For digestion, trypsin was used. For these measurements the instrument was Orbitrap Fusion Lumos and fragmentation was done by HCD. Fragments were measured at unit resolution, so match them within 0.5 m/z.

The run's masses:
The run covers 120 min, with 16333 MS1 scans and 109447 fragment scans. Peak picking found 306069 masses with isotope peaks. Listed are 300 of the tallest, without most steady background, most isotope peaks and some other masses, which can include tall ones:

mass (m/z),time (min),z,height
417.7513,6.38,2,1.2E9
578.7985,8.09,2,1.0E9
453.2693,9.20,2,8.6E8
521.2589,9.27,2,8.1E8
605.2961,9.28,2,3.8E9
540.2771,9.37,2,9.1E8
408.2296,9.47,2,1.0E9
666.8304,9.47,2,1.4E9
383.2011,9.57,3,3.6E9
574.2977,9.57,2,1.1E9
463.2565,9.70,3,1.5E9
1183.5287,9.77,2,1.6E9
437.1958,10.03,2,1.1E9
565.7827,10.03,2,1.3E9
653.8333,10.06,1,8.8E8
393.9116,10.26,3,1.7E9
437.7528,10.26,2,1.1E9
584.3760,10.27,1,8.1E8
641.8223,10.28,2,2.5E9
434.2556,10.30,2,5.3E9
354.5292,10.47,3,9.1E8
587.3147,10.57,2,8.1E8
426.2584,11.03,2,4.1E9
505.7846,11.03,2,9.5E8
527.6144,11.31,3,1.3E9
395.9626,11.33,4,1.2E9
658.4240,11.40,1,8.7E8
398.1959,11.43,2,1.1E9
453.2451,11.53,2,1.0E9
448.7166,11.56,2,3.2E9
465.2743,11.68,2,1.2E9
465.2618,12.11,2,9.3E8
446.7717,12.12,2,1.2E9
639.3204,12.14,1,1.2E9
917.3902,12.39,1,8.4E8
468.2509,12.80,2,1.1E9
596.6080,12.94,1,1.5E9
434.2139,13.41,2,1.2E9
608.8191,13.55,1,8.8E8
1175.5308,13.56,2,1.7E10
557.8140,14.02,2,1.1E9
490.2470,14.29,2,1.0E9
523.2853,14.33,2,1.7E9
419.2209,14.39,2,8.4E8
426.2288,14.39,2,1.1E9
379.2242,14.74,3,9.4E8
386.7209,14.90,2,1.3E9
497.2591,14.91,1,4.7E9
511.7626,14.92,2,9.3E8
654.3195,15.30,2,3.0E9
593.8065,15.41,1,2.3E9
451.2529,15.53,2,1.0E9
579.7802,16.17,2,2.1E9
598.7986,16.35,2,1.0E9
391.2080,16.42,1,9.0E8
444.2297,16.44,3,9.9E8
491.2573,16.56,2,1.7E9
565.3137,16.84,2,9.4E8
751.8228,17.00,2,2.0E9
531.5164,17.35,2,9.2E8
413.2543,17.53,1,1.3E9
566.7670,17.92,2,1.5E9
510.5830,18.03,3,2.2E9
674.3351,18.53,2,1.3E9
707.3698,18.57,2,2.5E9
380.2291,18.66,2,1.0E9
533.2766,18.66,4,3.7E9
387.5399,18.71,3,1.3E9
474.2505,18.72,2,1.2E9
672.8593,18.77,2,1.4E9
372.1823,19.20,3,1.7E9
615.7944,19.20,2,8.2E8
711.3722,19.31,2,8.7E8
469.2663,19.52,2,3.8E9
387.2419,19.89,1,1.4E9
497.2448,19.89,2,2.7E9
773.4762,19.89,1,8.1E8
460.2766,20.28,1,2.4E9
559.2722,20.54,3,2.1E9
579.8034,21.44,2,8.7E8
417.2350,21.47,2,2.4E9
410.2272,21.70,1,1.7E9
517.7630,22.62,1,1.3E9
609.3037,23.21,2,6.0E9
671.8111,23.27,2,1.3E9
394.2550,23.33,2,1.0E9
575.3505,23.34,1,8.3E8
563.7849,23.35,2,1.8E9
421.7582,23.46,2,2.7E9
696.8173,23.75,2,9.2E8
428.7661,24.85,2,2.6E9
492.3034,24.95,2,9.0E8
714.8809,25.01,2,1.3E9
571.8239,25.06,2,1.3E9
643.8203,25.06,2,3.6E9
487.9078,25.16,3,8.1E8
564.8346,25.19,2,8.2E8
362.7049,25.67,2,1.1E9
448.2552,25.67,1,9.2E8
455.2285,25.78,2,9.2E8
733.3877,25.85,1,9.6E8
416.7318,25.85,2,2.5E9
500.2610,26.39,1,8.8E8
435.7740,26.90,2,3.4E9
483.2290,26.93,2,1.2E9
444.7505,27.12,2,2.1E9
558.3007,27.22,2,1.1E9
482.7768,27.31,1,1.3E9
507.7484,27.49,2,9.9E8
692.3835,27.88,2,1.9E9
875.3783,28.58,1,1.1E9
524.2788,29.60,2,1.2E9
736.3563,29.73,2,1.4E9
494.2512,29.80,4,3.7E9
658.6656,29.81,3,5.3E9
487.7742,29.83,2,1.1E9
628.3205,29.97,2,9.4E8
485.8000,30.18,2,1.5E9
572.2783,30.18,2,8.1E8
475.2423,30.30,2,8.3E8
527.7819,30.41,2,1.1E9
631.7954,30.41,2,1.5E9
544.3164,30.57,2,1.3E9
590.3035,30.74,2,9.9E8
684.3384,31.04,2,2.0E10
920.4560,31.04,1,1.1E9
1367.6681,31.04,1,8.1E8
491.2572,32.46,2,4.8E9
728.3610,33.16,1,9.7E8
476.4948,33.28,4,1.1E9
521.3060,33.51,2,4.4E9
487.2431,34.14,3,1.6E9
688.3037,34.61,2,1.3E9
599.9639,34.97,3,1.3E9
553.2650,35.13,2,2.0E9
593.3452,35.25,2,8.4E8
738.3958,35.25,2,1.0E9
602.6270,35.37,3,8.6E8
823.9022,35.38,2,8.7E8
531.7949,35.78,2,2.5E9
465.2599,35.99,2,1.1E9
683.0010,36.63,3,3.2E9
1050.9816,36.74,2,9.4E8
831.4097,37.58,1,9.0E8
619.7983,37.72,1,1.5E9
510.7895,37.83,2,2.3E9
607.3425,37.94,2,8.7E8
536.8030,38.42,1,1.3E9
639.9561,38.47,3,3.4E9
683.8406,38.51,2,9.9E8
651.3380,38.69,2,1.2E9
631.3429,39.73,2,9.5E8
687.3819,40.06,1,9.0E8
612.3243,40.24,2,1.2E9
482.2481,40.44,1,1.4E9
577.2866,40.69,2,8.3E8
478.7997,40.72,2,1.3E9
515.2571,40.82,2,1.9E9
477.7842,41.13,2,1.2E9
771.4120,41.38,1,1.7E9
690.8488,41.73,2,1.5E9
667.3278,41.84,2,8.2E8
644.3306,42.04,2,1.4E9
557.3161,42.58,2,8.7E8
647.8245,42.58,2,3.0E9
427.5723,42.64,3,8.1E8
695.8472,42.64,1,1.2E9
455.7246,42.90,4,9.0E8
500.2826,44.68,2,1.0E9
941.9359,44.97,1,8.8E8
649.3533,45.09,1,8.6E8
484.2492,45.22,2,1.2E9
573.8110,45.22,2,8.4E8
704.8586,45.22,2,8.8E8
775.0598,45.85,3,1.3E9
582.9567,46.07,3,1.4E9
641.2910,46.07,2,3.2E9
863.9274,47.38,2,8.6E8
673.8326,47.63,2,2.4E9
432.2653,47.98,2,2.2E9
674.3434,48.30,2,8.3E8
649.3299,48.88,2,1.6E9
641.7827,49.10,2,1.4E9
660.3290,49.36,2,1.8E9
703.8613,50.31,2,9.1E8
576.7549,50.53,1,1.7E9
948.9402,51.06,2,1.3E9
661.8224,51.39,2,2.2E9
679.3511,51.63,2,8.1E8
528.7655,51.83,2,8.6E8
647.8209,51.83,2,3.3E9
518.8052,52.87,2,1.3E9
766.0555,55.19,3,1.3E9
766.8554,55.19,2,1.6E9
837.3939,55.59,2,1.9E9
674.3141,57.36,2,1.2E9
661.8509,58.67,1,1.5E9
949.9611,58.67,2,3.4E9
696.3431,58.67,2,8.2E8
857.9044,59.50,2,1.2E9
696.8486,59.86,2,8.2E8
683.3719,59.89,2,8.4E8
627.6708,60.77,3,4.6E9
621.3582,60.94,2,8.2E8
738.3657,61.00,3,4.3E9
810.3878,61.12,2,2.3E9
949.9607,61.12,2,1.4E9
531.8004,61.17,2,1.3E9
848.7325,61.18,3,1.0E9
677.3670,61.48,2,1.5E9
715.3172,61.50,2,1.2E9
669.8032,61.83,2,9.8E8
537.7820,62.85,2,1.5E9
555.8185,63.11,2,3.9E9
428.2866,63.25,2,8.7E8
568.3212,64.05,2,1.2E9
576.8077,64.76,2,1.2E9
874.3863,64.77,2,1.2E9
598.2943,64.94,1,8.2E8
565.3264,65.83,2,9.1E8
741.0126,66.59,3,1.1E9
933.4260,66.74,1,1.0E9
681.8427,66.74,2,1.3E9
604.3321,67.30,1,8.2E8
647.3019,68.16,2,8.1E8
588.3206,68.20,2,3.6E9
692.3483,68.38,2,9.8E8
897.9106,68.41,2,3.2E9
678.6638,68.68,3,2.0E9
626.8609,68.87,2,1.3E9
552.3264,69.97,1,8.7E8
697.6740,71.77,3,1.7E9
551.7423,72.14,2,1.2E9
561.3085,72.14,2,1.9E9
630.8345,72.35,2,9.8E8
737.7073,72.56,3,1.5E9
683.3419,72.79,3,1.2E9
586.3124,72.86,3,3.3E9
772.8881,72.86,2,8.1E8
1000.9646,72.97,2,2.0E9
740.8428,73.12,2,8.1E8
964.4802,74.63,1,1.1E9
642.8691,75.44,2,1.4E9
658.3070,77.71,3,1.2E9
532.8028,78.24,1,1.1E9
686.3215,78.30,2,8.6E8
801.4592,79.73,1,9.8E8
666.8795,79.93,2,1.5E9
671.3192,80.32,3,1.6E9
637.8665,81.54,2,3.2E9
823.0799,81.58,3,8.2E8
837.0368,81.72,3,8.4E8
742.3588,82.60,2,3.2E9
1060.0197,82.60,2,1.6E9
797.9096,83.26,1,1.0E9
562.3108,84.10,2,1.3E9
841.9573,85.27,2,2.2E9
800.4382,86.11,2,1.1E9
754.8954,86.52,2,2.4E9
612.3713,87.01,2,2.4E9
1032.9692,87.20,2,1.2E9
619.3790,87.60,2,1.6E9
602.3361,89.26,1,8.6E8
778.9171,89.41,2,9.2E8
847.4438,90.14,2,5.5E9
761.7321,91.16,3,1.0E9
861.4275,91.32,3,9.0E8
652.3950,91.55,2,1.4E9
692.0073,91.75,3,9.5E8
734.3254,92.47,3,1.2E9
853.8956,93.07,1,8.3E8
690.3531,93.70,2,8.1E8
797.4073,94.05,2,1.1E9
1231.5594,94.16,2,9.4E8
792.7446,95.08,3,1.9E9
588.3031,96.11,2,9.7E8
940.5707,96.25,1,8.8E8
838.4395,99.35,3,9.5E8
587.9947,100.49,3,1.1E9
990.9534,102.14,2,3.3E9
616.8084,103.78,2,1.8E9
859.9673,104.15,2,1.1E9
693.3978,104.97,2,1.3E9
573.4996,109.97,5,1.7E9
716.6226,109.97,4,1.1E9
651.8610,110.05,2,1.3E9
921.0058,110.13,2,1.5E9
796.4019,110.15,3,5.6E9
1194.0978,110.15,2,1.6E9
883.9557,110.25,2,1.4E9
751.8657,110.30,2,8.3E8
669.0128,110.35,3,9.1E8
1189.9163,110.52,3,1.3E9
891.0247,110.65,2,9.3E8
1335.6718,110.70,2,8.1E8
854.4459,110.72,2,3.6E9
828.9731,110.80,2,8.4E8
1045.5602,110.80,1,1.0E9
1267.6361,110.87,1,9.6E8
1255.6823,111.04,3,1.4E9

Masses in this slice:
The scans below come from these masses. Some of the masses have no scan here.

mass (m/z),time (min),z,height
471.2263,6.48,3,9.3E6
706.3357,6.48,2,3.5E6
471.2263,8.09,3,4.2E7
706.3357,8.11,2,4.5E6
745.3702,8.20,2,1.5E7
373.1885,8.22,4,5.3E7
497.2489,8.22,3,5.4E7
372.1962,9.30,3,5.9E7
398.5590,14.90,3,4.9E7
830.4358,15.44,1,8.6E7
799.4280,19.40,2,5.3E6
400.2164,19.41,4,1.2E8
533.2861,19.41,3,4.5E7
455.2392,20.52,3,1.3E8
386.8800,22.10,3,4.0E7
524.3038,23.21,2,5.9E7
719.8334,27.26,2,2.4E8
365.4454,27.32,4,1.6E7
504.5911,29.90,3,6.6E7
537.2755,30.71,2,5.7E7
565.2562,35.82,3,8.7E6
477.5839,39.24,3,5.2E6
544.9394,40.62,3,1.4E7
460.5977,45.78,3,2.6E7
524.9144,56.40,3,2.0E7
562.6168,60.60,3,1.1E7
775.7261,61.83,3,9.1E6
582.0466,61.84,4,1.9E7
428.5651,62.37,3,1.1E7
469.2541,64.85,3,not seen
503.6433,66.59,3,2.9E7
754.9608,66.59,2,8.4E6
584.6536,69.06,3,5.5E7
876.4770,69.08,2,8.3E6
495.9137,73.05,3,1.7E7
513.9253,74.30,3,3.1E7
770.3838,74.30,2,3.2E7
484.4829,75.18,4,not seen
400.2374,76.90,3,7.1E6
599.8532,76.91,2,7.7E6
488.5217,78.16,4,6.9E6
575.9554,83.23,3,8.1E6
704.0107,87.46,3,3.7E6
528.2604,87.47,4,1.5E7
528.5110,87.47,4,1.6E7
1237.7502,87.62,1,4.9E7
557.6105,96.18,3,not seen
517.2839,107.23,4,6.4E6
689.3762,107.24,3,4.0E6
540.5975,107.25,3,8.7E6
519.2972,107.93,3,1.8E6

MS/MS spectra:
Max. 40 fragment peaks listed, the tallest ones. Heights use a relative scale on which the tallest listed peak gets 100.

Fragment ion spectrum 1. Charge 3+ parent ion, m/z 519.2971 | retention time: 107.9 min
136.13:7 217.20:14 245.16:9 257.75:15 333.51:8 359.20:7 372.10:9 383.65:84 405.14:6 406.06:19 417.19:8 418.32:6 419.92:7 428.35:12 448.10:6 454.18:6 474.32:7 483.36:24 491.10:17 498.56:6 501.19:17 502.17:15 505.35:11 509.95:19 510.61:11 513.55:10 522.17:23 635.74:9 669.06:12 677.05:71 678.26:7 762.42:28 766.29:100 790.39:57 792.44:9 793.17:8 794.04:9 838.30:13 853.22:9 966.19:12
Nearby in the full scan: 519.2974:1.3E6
Identified fragments: 359.20 = y3 +IAR | 522.17 = y4 +Y | 766.29 = y6 +PF | 383.65 = y6^2+ | 417.19 = b3 +RLF | 257.75 = b4^2+ +P | 790.39 = b6 +YI
Match: RLFPYIPFYIAR
Reliability: near certain, 99%

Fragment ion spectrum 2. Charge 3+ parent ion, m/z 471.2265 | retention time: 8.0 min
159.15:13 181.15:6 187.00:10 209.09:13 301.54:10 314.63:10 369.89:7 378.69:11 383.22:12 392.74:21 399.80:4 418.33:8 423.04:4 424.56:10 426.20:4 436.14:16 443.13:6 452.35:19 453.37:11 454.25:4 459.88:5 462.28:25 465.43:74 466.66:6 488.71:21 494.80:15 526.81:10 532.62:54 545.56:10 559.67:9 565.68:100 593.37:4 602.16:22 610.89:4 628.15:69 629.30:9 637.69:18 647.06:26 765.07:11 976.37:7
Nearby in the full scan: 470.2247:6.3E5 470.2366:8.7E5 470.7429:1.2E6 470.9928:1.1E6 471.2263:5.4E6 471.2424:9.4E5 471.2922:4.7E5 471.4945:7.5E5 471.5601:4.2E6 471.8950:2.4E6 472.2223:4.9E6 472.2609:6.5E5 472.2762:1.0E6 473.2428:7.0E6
Identified fragments: 628.15 = y4 | 314.63 = y4^2+ | 765.07 = y5 +H | 383.22 = y5^2+ | 976.37 = y7 +PN | 488.71 = y7^2+ | 545.56 = y8^2+ +N | 602.16 = y9^2+ +L | 637.69 = y10^2+ +A | 209.09 = b2 +HA | 436.14 = b4 +LN | 647.06 = b6 +PN | 392.74 = b7^2+ +H | 181.15 = a2 | 465.43 = precursor-H2O^3+ | 629.30 = y4 isotope
Match: HALNPNHPC(nem)QR
Reliability: near certain, 99%

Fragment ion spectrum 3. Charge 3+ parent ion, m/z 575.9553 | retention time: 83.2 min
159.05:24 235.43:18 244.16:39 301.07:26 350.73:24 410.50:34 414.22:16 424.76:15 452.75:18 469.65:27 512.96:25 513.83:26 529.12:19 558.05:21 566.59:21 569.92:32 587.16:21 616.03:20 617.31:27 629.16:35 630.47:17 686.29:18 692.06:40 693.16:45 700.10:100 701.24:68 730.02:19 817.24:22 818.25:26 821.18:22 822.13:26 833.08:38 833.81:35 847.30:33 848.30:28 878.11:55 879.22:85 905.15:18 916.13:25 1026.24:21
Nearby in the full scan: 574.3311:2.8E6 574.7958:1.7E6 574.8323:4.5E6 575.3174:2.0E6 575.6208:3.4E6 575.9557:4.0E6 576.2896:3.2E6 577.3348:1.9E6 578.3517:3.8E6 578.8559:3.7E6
Identified fragments: 244.16 = y2 +PK | 414.22 = y4 +GL | 529.12 = y5 +D | 692.06 = y6 +Y | 821.18 = y7 +E | 878.11 = y8 +G | 512.96 = y9^2+ +F | 629.16 = b5 | 700.10 = b6 +A | 350.73 = b6^2+ | 847.30 = b7 +F | 452.75 = b8^2+ +G
Match: MRIPMAFGEYDGLPK picked at isotope +1
Reliability: near certain, 99%

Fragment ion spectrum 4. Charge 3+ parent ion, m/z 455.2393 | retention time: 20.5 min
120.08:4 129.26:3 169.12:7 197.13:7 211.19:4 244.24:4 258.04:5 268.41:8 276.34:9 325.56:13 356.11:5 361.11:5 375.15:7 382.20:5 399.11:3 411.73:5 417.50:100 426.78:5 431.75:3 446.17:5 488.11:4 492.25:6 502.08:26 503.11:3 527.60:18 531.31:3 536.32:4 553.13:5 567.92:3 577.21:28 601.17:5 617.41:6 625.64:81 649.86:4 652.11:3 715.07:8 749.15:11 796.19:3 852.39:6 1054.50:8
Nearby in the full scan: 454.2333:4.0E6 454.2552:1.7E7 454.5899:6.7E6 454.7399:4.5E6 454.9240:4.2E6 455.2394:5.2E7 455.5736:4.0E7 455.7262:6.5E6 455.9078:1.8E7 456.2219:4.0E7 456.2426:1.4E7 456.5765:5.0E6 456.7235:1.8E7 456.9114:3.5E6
Identified fragments: 276.34 = y2 +EK | 502.08 = y4 +PE | 601.17 = y5 +V | 715.07 = y6 +N | 852.39 = y7 +H | 426.78 = y7^2+ | 492.25 = y8^2+ +M | 1054.50 = y9 +A | 527.60 = y9^2+ | 577.21 = y10^2+ +V | 625.64 = y11^2+ +P | 417.50 = y11^3+ | 211.19 = b2 +IP | 325.56 = b6^2+ | 382.20 = b7^2+ +N | 431.75 = b8^2+ +V | 258.04 = y2-H2O | 503.11 = y4 isotope
Match: IPVAMHNVPEEK
Reliability: near certain, 99%

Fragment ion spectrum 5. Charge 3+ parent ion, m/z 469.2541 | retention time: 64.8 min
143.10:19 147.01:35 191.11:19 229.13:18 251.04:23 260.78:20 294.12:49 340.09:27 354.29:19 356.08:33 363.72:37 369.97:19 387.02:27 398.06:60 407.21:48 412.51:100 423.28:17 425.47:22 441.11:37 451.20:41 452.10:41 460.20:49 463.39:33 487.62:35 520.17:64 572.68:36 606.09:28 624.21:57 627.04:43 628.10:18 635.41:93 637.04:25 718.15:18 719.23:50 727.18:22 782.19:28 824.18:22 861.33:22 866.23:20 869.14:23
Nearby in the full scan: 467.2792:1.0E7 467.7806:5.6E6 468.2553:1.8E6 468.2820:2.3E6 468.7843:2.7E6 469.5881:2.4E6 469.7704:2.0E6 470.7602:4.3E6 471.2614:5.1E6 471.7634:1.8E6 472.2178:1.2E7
Identified fragments: 147.01 = y1 +K | 294.12 = y2 +F | 407.21 = y3 +L | 520.17 = y4 +L | 260.78 = y4^2+ | 635.41 = y5 +D | 251.04 = b2 +IH | 423.28 = b4 +TA | 624.21 = b6 +SN | 463.39 = precursor-H2O^3+
Match: IHTASNFDLLFK
Reliability: near certain, 99%

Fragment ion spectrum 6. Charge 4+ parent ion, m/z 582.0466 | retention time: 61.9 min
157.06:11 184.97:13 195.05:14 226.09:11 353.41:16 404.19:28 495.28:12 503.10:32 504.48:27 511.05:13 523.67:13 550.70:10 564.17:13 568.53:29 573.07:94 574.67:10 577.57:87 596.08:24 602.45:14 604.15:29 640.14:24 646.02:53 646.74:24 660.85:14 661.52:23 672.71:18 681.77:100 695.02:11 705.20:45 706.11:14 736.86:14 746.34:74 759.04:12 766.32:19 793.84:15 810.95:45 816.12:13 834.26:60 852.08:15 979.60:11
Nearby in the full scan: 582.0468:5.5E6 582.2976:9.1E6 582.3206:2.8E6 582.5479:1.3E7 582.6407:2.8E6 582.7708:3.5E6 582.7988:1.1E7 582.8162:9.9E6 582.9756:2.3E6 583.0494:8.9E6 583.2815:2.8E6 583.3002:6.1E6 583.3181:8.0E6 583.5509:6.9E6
Identified fragments: 404.19 = y3 +AWK | 503.10 = y4 +V | 604.15 = y5 +T | 705.20 = y6 +T | 834.26 = y7 +E | 793.84 = y14^2+ | 195.05 = b2 +GH | 640.14 = b6 | 646.02 = b12^2+ | 681.77 = b13^2+ +A | 746.34 = b14^2+ +E | 810.95 = b15^2+ +E | 672.71 = b13-H2O^2+ | 577.57 = precursor-H2O^4+ | 706.11 = y6 isotope
Match: GHNSMLVLRPADAEETTVAWK
Reliability: near certain, 99%

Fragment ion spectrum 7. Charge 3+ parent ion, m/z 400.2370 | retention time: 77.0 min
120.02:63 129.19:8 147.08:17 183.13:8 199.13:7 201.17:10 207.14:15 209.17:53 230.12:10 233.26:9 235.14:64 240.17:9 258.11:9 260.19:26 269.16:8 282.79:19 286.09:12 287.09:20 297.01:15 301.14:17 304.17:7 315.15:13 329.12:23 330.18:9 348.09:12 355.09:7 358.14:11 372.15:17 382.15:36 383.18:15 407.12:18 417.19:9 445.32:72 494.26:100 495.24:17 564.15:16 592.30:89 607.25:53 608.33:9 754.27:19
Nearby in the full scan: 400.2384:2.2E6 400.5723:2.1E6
Identified fragments: 147.08 = y1 +K | 260.19 = y2 +I | 407.12 = y3 +F | 494.26 = y4 +S | 607.25 = y5 +L | 754.27 = y6 +F | 235.14 = b2 +PH | 445.32 = b4 +PL | 592.30 = b5 +F | 129.19 = y1-H2O | 207.14 = a2 | 417.19 = a4 | 120.02 = imm. F | 495.24 = y4 isotope | 608.33 = y5 isotope
Match: PHPLFLSFIK
Reliability: very likely, 90%

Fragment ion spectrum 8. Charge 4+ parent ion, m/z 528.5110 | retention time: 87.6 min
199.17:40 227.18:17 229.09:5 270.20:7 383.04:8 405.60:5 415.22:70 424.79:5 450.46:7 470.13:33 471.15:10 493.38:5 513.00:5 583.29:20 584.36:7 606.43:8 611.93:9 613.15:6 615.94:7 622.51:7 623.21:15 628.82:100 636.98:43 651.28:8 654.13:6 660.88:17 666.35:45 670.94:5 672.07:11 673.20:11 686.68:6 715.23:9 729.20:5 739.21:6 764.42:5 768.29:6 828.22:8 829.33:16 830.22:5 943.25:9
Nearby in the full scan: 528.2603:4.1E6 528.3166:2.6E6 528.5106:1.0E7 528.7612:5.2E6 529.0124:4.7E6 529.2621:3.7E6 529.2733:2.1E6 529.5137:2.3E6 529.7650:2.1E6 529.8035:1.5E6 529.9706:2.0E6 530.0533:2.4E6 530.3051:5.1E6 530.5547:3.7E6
Identified fragments: 383.04 = y3 +AHR | 470.13 = y4 +S | 583.29 = y5 +L | 768.29 = y7 +NA | 636.98 = y11^2+ | 628.82 = y16^3+ | 666.35 = y17^3+ +L | 227.18 = b2 +LL | 739.21 = b6 | 606.43 = b10^2+ | 672.07 = b11^2+ +M | 764.42 = b13^2+ +NA | 199.17 = a2 | 584.36 = y5 isotope
Match: LLDEMHVPFEMNALSAHR picked at isotope +1
Reliability: near certain, 99%

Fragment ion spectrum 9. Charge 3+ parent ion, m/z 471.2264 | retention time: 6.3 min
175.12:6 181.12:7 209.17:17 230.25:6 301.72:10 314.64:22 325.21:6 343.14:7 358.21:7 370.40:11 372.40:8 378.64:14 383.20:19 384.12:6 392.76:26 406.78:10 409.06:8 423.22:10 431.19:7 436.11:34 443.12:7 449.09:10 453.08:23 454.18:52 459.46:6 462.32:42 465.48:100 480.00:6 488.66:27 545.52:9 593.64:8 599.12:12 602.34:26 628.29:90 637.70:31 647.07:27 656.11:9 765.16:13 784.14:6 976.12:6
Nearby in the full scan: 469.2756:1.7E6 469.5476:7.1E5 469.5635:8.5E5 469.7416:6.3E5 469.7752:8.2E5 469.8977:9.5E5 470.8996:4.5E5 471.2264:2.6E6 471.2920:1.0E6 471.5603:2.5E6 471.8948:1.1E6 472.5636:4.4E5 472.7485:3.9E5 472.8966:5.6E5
The same precursor as scan 2, but 2 min earlier. The peaks in common include scan 2's y4, y4^2+, y5, y5^2+, y7^2+, y8^2+, y9^2+ and y10^2+.
Identified fragments: 175.12 = y1 +R | 628.29 = y4 +PC(nem)Q | 314.64 = y4^2+ | 765.16 = y5 +H | 383.20 = y5^2+ | 488.66 = y7^2+ +PN | 545.52 = y8^2+ +N | 602.34 = y9^2+ +L | 637.70 = y10^2+ +A | 209.17 = b2 +HA | 436.11 = b4 +LN | 647.07 = b6 +PN | 784.14 = b7 +H | 392.76 = b7^2+ | 431.19 = y6-H2O^2+ | 181.12 = a2 | 465.48 = precursor-H2O^3+
Match: HALNPNHPC(nem)QR
Reliability: near certain, 99%

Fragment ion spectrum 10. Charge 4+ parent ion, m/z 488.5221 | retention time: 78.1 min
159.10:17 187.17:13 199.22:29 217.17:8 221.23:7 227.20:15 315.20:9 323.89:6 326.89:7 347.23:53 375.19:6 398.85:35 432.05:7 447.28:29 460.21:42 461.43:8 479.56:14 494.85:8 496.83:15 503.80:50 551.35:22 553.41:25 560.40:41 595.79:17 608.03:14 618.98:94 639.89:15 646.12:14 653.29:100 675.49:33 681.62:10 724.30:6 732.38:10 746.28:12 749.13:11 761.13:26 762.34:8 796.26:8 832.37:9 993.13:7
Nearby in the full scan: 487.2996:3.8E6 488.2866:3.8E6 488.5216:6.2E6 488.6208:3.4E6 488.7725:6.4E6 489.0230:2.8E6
Identified fragments: 347.23 = y3 +TAR | 460.21 = y4 +I | 646.12 = y5 +W | 323.89 = y5^2+ | 761.13 = y6 +D | 832.37 = y7 +A | 732.38 = y13^2+ | 796.26 = b7 | 398.85 = b7^2+ | 447.28 = b8^2+ +P | 503.80 = b9^2+ +L | 560.40 = b10^2+ +L | 595.79 = b11^2+ +A | 653.29 = b12^2+ +D | 746.28 = b13^2+ +W | 494.85 = b9-H2O^2+ | 551.35 = b10-H2O^2+ | 159.10 = imm. W
Match: RFLAHGNPLLADWITAR
Reliability: near certain, 99%

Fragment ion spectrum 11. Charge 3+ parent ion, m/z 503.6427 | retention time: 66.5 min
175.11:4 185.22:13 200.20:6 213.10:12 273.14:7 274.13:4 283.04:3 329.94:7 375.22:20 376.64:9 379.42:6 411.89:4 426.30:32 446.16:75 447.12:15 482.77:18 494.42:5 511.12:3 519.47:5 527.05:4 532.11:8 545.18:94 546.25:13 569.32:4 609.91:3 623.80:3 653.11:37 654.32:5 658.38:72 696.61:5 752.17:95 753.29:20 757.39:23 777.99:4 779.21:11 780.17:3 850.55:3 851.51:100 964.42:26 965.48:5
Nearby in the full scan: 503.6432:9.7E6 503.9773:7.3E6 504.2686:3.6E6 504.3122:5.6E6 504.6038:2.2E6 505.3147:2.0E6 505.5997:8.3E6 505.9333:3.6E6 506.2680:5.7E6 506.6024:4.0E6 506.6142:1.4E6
Identified fragments: 175.11 = y1 +R | 375.22 = y3 +TV | 446.16 = y4 +A | 545.18 = y5 +V | 273.14 = y5^2+ | 658.38 = y6 +L | 757.39 = y7 +V | 379.42 = y7^2+ | 653.11 = b7 | 752.17 = b8 +V | 376.64 = b8^2+ | 851.51 = b9 +V | 426.30 = b9^2+ | 964.42 = b10 +L | 482.77 = b10^2+ | 532.11 = b11^2+ +V | 447.12 = y4 isotope | 546.25 = y5 isotope | 753.29 = b8 isotope | 965.48 = b10 isotope
Match: AGLKPDAVVLVATVR
Reliability: near certain, 99%

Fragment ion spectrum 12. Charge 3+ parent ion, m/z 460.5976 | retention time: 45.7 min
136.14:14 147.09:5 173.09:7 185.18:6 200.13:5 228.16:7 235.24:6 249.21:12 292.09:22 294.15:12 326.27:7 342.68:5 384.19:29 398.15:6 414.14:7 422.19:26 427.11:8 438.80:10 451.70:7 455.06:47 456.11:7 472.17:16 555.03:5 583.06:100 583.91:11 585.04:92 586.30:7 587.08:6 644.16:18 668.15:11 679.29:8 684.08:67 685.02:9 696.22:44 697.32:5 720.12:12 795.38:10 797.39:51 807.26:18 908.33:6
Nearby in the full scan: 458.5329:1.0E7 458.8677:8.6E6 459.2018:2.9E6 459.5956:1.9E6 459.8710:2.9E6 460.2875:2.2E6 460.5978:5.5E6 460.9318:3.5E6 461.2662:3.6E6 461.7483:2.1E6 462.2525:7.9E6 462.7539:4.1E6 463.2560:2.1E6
Identified fragments: 147.09 = y1 +K | 294.15 = y2 +F | 422.19 = y4 +GA | 585.04 = y5 +Y | 684.08 = y6 +V | 342.68 = y6^2+ | 797.39 = y7 +I | 384.19 = b4 | 455.06 = b5 +A | 228.16 = b5^2+ | 583.06 = b6 +Q | 292.09 = b6^2+ | 696.22 = b7 +I | 795.38 = b8 +V | 398.15 = b8^2+ | 908.33 = y8-NH3 | 679.29 = b7-NH3 | 427.11 = a5 | 136.14 = imm. Y | 456.11 = b5 isotope | 685.02 = y6 isotope | 697.32 = b7 isotope
Match: RGVAAQIVYGAFK
Reliability: near certain, 99%

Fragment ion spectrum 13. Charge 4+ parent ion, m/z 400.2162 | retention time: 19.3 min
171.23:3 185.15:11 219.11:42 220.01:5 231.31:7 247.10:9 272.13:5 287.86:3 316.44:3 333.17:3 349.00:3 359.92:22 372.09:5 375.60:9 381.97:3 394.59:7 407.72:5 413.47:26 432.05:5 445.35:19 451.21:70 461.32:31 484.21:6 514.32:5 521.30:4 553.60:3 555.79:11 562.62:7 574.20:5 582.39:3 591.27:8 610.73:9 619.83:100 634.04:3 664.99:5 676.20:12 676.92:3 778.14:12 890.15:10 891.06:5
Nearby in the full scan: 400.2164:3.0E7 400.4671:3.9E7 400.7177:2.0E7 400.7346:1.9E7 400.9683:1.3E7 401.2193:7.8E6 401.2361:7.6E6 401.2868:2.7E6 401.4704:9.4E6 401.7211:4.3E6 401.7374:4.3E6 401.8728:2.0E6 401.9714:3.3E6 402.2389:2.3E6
Identified fragments: 461.32 = y4 | 574.20 = y5 +L | 890.15 = y9 | 514.32 = y10^2+ +H | 562.62 = y11^2+ +P | 375.60 = y11^3+ | 591.27 = y12^2+ +G | 413.47 = y13^3+ +G | 676.20 = y14^2+ +I | 451.21 = y14^3+ | 247.10 = b2 +FV | 219.11 = a2 | 359.92 = y3 or b3 | 445.35 = y9^2+ or y14-H2O^3+ | 610.73 = b13-H2O^2+ or y13-H2O^2+ | 619.83 = y13^2+ or b13^2+ | 891.06 = y9 isotope
Match: FVIGGPHGDSGLTGRK
Reliability: near certain, 99%

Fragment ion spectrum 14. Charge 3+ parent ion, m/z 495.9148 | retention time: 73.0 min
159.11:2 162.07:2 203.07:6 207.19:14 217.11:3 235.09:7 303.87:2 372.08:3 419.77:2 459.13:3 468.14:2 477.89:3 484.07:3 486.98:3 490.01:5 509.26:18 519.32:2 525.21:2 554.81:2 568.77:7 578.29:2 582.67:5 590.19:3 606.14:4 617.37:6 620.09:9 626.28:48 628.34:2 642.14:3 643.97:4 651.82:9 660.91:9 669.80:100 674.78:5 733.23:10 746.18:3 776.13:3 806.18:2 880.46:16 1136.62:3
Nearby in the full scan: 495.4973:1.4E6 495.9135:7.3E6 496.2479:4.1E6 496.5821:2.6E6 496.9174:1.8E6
Identified fragments: 203.07 = y2 +PS | 620.09 = y5 +NRF | 733.23 = y6 +L | 880.46 = y7 +F | 509.26 = y8^2+ +H | 626.28 = y10^2+ +SF | 669.80 = y11^2+ +S | 235.09 = b2 +FS | 606.14 = b5 +SFH | 1136.62 = b9 | 568.77 = b9^2+ | 617.37 = y10-H2O^2+ | 660.91 = y11-H2O^2+ | 217.11 = b2-H2O | 207.19 = a2 | 578.29 = a5 | 490.01 = precursor-H2O^3+
Match: FSSFHFLNRFPS
Reliability: near certain, 99%

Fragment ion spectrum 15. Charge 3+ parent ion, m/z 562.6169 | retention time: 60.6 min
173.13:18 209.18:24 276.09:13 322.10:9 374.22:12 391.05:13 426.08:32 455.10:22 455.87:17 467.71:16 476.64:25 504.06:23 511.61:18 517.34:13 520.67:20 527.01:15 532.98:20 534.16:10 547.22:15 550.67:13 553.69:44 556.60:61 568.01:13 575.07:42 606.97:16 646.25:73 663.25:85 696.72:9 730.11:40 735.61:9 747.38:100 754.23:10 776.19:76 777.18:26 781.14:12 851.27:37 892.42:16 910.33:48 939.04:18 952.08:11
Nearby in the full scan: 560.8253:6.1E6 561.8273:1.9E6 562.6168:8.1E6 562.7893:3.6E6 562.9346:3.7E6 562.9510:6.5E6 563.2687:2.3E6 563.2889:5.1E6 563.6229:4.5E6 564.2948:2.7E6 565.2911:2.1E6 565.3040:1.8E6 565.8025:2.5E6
Identified fragments: 276.09 = y2 +EK | 391.05 = y3 +D | 504.06 = y4 +L | 575.07 = y5 +A | 646.25 = y6 +A | 747.38 = y7 +T | 374.22 = y7^2+ | 910.33 = y8 +Y | 209.18 = b2 +AH | 663.25 = b6 | 776.19 = b7 +I | 520.67 = b9^2+ +YT | 547.22 = b10-H2O^2+ | 696.72 = b13-H2O^2+ | 777.18 = b7 isotope
Match: AHPDIEIYTAALDEK
Reliability: near certain, 99%

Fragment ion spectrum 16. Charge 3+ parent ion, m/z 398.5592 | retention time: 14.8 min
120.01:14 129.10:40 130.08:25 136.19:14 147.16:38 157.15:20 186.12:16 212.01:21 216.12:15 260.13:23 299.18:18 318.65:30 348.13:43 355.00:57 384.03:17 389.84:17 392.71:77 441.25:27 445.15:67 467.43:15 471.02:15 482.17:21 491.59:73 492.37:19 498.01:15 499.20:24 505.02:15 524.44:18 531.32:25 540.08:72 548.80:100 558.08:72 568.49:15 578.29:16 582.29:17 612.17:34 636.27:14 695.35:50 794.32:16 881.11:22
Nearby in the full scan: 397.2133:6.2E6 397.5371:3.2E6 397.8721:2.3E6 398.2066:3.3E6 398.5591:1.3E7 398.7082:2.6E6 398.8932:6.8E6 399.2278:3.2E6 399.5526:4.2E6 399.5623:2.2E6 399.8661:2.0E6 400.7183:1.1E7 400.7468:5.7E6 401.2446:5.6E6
Identified fragments: 147.16 = y1 +K | 260.13 = y2 +L | 445.15 = y4 +GQ | 695.35 = y6 +HI | 348.13 = y6^2+ | 794.32 = y7 +V | 441.25 = y8^2+ +S | 491.59 = y9^2+ +T | 548.80 = y10^2+ +N | 212.01 = b2 +PN | 157.15 = b3^2+ +T | 499.20 = b5 +SV | 636.27 = b6 +H | 318.65 = b6^2+ | 524.44 = b10^2+ | 129.10 = y1-H2O | 482.17 = b5-NH3 | 392.71 = precursor-H2O^3+
Match: PNTSVHIGQLK
Reliability: near certain, 99%

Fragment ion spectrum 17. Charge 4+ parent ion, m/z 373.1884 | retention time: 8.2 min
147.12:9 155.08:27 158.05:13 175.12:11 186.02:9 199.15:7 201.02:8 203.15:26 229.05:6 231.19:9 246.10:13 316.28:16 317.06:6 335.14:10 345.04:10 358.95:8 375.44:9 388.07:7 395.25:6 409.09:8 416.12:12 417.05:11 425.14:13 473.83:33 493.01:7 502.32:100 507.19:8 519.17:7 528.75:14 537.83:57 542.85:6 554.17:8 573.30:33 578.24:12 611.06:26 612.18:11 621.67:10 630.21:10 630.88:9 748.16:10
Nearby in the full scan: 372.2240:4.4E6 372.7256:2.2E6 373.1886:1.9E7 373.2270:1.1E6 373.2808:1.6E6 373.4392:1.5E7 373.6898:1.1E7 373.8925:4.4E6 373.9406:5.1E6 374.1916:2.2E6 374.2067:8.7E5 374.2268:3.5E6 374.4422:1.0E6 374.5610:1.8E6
Identified fragments: 175.12 = y1 +R | 554.17 = y4 +HLE | 611.06 = y5 +G | 748.16 = y6 +H | 425.14 = y7^2+ +T | 473.83 = y8^2+ +P | 316.28 = y8^3+ | 502.32 = y9^2+ +G | 537.83 = y10^2+ +A | 573.30 = y11^2+ +A | 630.21 = y12^2+ +N | 231.19 = b2 +VM | 345.04 = b3 +N | 416.12 = b4 +A | 158.05 = y1-NH3 | 493.01 = y9-H2O^2+ | 203.15 = a2 | 388.07 = a4 | 612.18 = y5 isotope
Match: VMNAAGPTHGHLER
Reliability: near certain, 99%

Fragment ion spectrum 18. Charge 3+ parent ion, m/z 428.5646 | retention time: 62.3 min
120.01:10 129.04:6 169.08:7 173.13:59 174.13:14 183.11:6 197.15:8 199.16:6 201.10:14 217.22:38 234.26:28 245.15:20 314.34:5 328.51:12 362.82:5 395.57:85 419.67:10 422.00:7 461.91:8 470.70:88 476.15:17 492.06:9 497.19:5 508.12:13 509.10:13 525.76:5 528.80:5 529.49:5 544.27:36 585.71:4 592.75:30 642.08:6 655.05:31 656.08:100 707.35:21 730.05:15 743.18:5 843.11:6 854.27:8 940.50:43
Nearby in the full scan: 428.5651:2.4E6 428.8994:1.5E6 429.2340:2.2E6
Identified fragments: 234.26 = y2 +SK | 940.50 = y8 | 470.70 = y8^2+ | 314.34 = y8^3+ | 544.27 = y9^2+ +F | 592.75 = y10^2+ +P | 395.57 = y10^3+ | 197.15 = b2 +VP | 525.76 = b9^2+ | 129.04 = y1-H2O | 461.91 = y8-H2O^2+ | 169.08 = a2 | 120.01 = imm. F
Match: VPFPLMHIDSK
Reliability: near certain, 99%

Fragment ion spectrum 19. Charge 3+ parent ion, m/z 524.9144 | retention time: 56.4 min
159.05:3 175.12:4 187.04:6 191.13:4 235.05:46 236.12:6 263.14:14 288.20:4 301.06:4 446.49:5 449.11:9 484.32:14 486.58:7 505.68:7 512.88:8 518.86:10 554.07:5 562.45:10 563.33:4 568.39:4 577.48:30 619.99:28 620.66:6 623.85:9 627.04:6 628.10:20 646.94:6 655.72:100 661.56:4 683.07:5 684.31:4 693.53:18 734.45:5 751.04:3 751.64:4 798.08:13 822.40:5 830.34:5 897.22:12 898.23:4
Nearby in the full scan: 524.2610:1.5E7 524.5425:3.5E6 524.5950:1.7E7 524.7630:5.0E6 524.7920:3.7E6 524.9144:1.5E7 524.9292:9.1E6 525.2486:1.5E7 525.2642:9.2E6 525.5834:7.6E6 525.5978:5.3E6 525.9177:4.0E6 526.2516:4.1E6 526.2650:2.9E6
Identified fragments: 175.12 = y1 +R | 288.20 = y2 +I | 554.07 = y4 +HE | 798.08 = y6 +ED | 897.22 = y7 +V | 505.68 = y8^2+ +L | 562.45 = y9^2+ +N | 619.99 = y10^2+ +D | 655.72 = y11^2+ +A | 263.14 = b2 +DF | 235.05 = a2 | 449.11 = y7^2+ or b4 | 518.86 = precursor-H2O^3+ | 898.23 = y7 isotope
Match: DFADNLVEDHEIR
Reliability: near certain, 99%

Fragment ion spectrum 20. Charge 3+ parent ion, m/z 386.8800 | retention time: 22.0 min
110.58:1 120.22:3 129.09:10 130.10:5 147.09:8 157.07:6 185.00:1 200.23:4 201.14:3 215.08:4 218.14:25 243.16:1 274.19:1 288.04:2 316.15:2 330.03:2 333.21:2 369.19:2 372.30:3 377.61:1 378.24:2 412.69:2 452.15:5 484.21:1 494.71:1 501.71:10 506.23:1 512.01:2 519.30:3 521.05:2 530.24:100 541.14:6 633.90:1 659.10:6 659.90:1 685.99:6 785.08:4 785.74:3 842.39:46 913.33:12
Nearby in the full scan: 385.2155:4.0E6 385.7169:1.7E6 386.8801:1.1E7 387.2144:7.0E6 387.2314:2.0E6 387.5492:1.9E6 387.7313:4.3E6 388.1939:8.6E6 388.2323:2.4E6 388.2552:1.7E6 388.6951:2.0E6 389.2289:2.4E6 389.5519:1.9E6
Identified fragments: 147.09 = y1 +K | 218.14 = y2 +A | 519.30 = y4 +WD | 452.15 = y7^2+ +IRD | 501.71 = y8^2+ +V | 530.24 = y9^2+ +G | 157.07 = b2 +VG | 200.23 = y2-H2O | 129.09 = a2 or y1-H2O
Match: VGVIRDWDAK
Reliability: near certain, 99%

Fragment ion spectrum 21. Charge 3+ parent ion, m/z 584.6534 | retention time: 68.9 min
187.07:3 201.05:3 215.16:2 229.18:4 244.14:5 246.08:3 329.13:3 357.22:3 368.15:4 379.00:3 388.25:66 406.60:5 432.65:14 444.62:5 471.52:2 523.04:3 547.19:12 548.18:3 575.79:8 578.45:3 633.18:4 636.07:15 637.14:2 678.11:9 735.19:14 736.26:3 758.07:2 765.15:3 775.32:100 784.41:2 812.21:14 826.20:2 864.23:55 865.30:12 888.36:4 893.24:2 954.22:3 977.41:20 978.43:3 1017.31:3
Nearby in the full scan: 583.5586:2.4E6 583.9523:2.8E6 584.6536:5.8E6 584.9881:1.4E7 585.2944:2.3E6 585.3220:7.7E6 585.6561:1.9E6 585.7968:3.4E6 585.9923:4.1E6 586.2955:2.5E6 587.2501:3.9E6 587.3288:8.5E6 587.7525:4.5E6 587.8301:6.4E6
Identified fragments: 547.19 = y5 | 678.11 = y6 +M | 775.32 = y7 +P | 388.25 = y7^2+ | 888.36 = y8 +I | 444.62 = y8^2+ | 1017.31 = y9 +E | 523.04 = b5 | 636.07 = b6 +L | 735.19 = b7 +V | 368.15 = b7^2+ | 864.23 = b8 +E | 432.65 = b8^2+ | 977.41 = b9 +I | 548.18 = y5 isotope | 637.14 = b6 isotope | 736.26 = b7 isotope | 865.30 = b8 isotope | 978.43 = b9 isotope
Match: IHNTGLVEIPMGTTLR
Reliability: near certain, 99%

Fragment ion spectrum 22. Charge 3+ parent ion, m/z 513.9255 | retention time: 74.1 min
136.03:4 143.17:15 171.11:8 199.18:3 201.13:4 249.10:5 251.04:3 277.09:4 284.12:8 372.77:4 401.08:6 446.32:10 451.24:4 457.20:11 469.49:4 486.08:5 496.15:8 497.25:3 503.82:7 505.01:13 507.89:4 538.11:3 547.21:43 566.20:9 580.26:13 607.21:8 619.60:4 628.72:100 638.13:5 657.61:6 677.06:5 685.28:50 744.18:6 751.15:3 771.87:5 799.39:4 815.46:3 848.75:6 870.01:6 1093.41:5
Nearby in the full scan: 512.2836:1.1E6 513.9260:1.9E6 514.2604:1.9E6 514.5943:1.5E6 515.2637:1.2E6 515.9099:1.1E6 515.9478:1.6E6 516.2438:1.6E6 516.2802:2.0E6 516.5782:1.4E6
Identified fragments: 607.21 = y5 | 744.18 = y6 +H | 372.77 = y6^2+ | 446.32 = y7^2+ +F | 503.82 = y8^2+ +D | 1093.41 = y9 +S | 547.21 = y9^2+ | 628.72 = y10^2+ +Y | 685.28 = y11^2+ +I | 457.20 = y11^3+ | 171.11 = b2 +GL | 284.12 = b3 +I | 580.26 = b10-H2O^2+ | 136.03 = imm. Y
Match: GLIYSDFHMLTSR
Reliability: near certain, 99%

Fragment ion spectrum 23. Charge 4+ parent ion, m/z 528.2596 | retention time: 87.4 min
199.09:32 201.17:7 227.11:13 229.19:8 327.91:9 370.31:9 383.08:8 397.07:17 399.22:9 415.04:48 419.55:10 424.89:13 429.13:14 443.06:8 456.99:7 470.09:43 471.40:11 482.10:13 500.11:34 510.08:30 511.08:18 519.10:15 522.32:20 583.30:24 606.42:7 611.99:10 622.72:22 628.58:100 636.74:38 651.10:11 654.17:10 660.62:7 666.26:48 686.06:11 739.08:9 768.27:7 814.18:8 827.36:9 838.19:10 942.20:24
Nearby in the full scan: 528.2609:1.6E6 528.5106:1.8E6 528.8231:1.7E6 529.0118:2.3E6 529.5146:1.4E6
Identified fragments: 383.08 = y3 +AHR | 470.09 = y4 +S | 583.30 = y5 +L | 654.17 = y6 +A | 327.91 = y6^2+ | 768.27 = y7 +N | 636.74 = y11^2+ | 424.89 = y11^3+ | 686.06 = y12^2+ +V | 942.20 = y16^2+ | 628.58 = y16^3+ | 666.26 = y17^3+ +L | 227.11 = b2 +LL | 739.08 = b6 | 370.31 = b6^2+ | 838.19 = b7 +V | 606.42 = b10^2+ +PFE | 199.09 = a2 | 443.06 = a4
Match: LLDEMHVPFEMNALSAHR
Reliability: near certain, 99%

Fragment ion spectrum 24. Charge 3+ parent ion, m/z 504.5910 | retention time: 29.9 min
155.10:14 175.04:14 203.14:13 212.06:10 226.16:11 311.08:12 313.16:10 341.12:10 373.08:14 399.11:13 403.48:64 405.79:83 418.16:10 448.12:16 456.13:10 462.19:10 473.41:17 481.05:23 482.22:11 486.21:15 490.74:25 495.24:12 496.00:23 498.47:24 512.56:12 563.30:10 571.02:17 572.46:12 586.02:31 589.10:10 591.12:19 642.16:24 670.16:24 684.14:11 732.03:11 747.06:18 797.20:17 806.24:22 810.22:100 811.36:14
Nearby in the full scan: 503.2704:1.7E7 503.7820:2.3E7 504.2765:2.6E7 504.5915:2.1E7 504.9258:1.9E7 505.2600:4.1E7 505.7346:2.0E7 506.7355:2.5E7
Identified fragments: 175.04 = y1 +R | 418.16 = y4 +GEG | 642.16 = y6 +SH | 810.22 = y8 +PA | 405.79 = y8^2+ | 462.19 = y9^2+ +I | 512.56 = y10^2+ +T | 586.02 = y11^2+ +F | 155.10 = b2 +PG | 341.12 = b4 +SV | 589.10 = b6 +FT | 811.36 = y8 isotope
Match: PGSVFTIPASHGEGR
Reliability: near certain, 99%

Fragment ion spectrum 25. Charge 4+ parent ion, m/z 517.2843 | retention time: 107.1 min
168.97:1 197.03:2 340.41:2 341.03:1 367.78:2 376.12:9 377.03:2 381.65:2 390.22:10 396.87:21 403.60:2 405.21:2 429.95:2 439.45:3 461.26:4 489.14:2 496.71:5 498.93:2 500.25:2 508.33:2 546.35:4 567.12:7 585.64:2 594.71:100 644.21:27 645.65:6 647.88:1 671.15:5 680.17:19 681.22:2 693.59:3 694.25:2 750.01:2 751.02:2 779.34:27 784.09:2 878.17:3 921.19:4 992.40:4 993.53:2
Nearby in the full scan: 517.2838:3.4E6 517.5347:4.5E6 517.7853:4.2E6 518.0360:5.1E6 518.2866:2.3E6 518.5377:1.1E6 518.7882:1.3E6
Identified fragments: 671.15 = y4 | 921.19 = y6 +HI | 461.26 = y6^2+ | 992.40 = y7 +A | 496.71 = y7^2+ | 546.35 = y8^2+ +V | 594.71 = y9^2+ +P | 396.87 = y9^3+ | 644.21 = y10^2+ +V | 429.95 = y10^3+ | 693.59 = y11^2+ +V | 645.65 = y16^3+ | 567.12 = b5 | 680.17 = b6 +L | 779.34 = b7 +V | 390.22 = b7^2+ | 878.17 = b8 +V | 681.22 = b6 isotope | 993.53 = y7 isotope
Match: MGHIQLVVPVAHIWYFR
Reliability: near certain, 99%

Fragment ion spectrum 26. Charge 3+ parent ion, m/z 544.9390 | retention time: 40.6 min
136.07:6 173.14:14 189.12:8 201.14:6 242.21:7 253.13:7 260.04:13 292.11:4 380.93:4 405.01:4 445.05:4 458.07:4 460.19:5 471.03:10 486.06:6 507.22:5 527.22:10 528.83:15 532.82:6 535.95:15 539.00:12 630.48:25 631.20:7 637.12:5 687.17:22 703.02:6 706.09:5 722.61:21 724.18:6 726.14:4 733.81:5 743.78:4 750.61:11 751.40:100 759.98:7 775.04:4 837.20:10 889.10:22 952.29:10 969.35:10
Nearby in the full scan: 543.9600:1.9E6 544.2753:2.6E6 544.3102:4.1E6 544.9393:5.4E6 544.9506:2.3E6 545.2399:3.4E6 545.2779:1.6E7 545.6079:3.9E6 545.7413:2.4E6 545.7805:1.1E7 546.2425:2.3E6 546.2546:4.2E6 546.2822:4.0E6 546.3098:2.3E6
Identified fragments: 460.19 = y4 | 969.35 = y9 | 630.48 = y11^2+ +YQ | 722.61 = y13^2+ +AL | 751.40 = y14^2+ +G | 189.12 = b2 +MG | 535.95 = b5 +ALY | 458.07 = b9^2+ | 743.78 = b14^2+ | 952.29 = y9-NH3 | 260.04 = y2 or b3 | 687.17 = b13^2+ or y12^2+ | 539.00 = precursor-H2O^3+ | 136.07 = imm. Y
Match: MGALYQGHGEEISLK
Reliability: near certain, 99%

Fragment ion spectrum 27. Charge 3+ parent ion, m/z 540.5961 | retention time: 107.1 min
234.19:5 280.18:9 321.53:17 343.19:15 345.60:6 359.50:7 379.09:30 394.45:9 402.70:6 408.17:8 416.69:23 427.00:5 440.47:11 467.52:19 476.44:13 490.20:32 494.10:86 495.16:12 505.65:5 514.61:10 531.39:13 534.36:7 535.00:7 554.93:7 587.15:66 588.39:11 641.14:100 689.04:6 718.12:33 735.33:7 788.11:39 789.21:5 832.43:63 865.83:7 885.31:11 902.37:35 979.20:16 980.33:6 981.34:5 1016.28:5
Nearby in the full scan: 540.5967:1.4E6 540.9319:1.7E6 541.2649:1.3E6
Identified fragments: 379.09 = y3 +GFR | 494.10 = y4 +D | 641.14 = y5 +F | 788.11 = y6 +F | 394.45 = y6^2+ | 902.37 = y7 +N | 689.04 = y11^2+ | 343.19 = b3 +SRV | 587.15 = b5 +PF | 718.12 = b6 +M | 359.50 = b6^2+ | 832.43 = b7 +N | 416.69 = b7^2+ | 979.20 = b8 +F | 490.20 = b8^2+ | 885.31 = y7-NH3 | 1016.28 = y8-NH3 | 495.16 = y4 isotope | 789.21 = y6 isotope | 980.33 = b8 isotope
Match: SRVPFMNFFDGFR
Reliability: near certain, 99%

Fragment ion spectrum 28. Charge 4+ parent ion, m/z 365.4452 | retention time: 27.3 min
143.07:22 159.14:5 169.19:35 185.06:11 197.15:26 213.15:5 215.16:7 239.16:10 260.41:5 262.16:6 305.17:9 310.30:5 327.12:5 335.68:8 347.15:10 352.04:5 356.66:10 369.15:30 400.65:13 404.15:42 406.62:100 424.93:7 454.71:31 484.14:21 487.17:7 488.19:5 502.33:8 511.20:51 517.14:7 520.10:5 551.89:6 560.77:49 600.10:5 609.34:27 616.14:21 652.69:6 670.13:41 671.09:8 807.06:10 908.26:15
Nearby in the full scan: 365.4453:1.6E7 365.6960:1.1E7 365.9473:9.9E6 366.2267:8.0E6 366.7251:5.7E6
Identified fragments: 369.15 = y3 +HGR | 185.06 = y3^2+ | 484.14 = y4 +D | 670.13 = y5 +W | 807.06 = y6 +H | 404.15 = y6^2+ | 908.26 = y7 +T | 454.71 = y7^2+ | 511.20 = y8^2+ +I | 560.77 = y9^2+ +V | 609.34 = y10^2+ +P | 406.62 = y10^3+ | 143.07 = b2 +AA | 215.16 = y2-NH3 | 352.04 = y3-NH3 | 502.33 = y8-H2O^2+ | 551.89 = y9-H2O^2+ | 159.14 = imm. W | 671.09 = y5 isotope
Match: AAVPVITHWDHGR
Reliability: near certain, 99%

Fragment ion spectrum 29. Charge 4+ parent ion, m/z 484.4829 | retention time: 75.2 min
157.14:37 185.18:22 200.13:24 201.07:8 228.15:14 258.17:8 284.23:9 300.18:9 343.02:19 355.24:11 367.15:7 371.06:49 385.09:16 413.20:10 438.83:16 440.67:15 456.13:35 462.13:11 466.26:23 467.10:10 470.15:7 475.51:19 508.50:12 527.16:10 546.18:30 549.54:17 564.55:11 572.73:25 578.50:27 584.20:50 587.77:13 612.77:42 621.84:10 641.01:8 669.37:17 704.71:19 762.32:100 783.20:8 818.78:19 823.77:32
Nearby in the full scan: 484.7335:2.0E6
Identified fragments: 612.77 = y9^2+ | 669.37 = y10^2+ +I | 704.71 = y11^2+ +A | 470.15 = y11^3+ | 762.32 = y12^2+ +D | 818.78 = y13^2+ +L | 584.20 = y14^3+ +N | 185.18 = b2 +AL | 527.16 = b5 +NLD | 157.14 = a2
Match: ALNLDAIHDTVHEMC(nem)K
Reliability: near certain, 99%

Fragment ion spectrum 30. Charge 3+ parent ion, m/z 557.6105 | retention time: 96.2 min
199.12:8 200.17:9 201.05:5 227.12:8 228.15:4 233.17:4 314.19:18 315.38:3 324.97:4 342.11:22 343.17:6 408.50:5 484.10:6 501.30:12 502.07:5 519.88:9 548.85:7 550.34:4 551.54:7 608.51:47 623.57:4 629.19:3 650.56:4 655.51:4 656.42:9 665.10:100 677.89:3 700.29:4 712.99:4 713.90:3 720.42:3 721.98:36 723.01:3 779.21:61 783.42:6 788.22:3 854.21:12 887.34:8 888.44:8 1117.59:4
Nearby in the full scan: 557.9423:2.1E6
Identified fragments: 888.44 = y6 | 501.30 = y7^2+ +L | 608.51 = y9^2+ +NT | 665.10 = y10^2+ +L | 779.21 = y11^2+ +C(nem) | 519.88 = y11^3+ | 342.11 = b2 +IC(nem) | 783.42 = b6 | 656.42 = y10-H2O^2+ | 314.19 = a2
Match: IC(nem)LNTLQHDWFR
Reliability: near certain, 98%

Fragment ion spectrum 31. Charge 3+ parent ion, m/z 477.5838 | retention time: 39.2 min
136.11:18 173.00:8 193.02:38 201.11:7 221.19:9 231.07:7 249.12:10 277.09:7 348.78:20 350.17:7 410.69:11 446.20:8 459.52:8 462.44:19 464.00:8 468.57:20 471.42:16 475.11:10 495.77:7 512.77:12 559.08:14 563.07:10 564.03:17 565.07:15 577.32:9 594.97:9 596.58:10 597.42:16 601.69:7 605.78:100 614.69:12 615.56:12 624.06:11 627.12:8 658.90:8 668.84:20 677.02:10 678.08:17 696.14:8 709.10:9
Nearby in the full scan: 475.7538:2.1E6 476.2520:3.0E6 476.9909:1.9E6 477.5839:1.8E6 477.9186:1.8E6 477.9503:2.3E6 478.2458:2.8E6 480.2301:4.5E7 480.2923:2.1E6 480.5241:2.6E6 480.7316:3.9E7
Identified fragments: 446.20 = y4 | 348.78 = y6^2+ +HI | 462.44 = y8^2+ +LN | 512.77 = y9^2+ +T | 577.32 = y10^2+ +E | 605.78 = y11^2+ +G | 221.19 = b2 +GY | 193.02 = a2 | 136.11 = imm. Y
Match: GYGETLNHISALR
Reliability: very likely, 90%

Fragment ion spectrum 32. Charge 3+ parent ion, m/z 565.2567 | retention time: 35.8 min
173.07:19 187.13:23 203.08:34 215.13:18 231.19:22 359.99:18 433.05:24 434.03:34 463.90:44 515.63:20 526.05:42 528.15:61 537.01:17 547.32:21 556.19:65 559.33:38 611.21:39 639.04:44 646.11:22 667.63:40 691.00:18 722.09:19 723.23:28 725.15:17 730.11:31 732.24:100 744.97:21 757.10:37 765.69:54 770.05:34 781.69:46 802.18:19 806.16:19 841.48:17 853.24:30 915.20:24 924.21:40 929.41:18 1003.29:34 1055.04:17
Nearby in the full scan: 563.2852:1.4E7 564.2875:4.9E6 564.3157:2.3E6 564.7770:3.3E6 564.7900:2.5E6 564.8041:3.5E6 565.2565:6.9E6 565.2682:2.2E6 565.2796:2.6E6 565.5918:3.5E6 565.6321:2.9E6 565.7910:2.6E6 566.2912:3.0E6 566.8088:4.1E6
Identified fragments: 526.05 = y4 | 639.04 = y5 +I | 770.05 = y6 +M | 730.11 = y12^2+ | 765.69 = y13^2+ +A | 722.09 = b6 | 853.24 = b7 +M | 924.21 = b8 +A | 528.15 = b9^2+ +M | 559.33 = precursor-H2O^3+
Match: YADRTDMAMIYSEK
Reliability: near certain, 99%

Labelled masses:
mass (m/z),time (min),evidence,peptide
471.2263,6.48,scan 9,HALNPNHPC(nem)QR
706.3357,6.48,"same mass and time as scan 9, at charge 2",HALNPNHPC(nem)QR
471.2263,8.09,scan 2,HALNPNHPC(nem)QR
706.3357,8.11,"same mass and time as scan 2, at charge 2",HALNPNHPC(nem)QR
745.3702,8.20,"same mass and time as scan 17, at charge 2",VMNAAGPTHGHLER
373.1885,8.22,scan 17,VMNAAGPTHGHLER
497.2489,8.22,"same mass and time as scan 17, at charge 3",VMNAAGPTHGHLER
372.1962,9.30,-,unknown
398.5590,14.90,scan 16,PNTSVHIGQLK
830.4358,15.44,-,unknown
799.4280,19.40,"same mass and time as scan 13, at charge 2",FVIGGPHGDSGLTGRK
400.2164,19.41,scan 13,FVIGGPHGDSGLTGRK
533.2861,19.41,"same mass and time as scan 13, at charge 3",FVIGGPHGDSGLTGRK
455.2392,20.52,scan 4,IPVAMHNVPEEK
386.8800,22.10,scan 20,VGVIRDWDAK
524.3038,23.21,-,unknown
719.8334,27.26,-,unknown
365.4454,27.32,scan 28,AAVPVITHWDHGR
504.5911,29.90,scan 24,PGSVFTIPASHGEGR
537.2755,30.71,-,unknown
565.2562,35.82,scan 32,YADRTDMAMIYSEK
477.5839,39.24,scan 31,GYGETLNHISALR
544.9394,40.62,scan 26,MGALYQGHGEEISLK
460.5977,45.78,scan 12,RGVAAQIVYGAFK
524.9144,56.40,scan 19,DFADNLVEDHEIR
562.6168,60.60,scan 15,AHPDIEIYTAALDEK
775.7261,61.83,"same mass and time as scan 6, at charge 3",GHNSMLVLRPADAEETTVAWK
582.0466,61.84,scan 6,GHNSMLVLRPADAEETTVAWK
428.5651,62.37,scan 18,VPFPLMHIDSK
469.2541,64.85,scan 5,IHTASNFDLLFK
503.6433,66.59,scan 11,AGLKPDAVVLVATVR
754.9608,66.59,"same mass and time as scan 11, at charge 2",AGLKPDAVVLVATVR
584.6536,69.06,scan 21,IHNTGLVEIPMGTTLR
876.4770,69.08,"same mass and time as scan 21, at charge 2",IHNTGLVEIPMGTTLR
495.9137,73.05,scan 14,FSSFHFLNRFPS
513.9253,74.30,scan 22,GLIYSDFHMLTSR
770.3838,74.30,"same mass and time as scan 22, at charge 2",GLIYSDFHMLTSR
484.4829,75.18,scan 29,ALNLDAIHDTVHEMC(nem)K
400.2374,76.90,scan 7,PHPLFLSFIK
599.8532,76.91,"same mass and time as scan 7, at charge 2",PHPLFLSFIK
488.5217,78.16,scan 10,RFLAHGNPLLADWITAR
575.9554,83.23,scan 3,MRIPMAFGEYDGLPK picked at isotope +1
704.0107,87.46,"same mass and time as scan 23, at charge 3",LLDEMHVPFEMNALSAHR
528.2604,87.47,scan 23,LLDEMHVPFEMNALSAHR
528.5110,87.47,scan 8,LLDEMHVPFEMNALSAHR picked at isotope +1
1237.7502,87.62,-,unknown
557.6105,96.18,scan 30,IC(nem)LNTLQHDWFR
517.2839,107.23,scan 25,MGHIQLVVPVAHIWYFR
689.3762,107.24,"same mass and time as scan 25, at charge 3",MGHIQLVVPVAHIWYFR
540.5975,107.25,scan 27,SRVPFMNFFDGFR
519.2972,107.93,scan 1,RLFPYIPFYIAR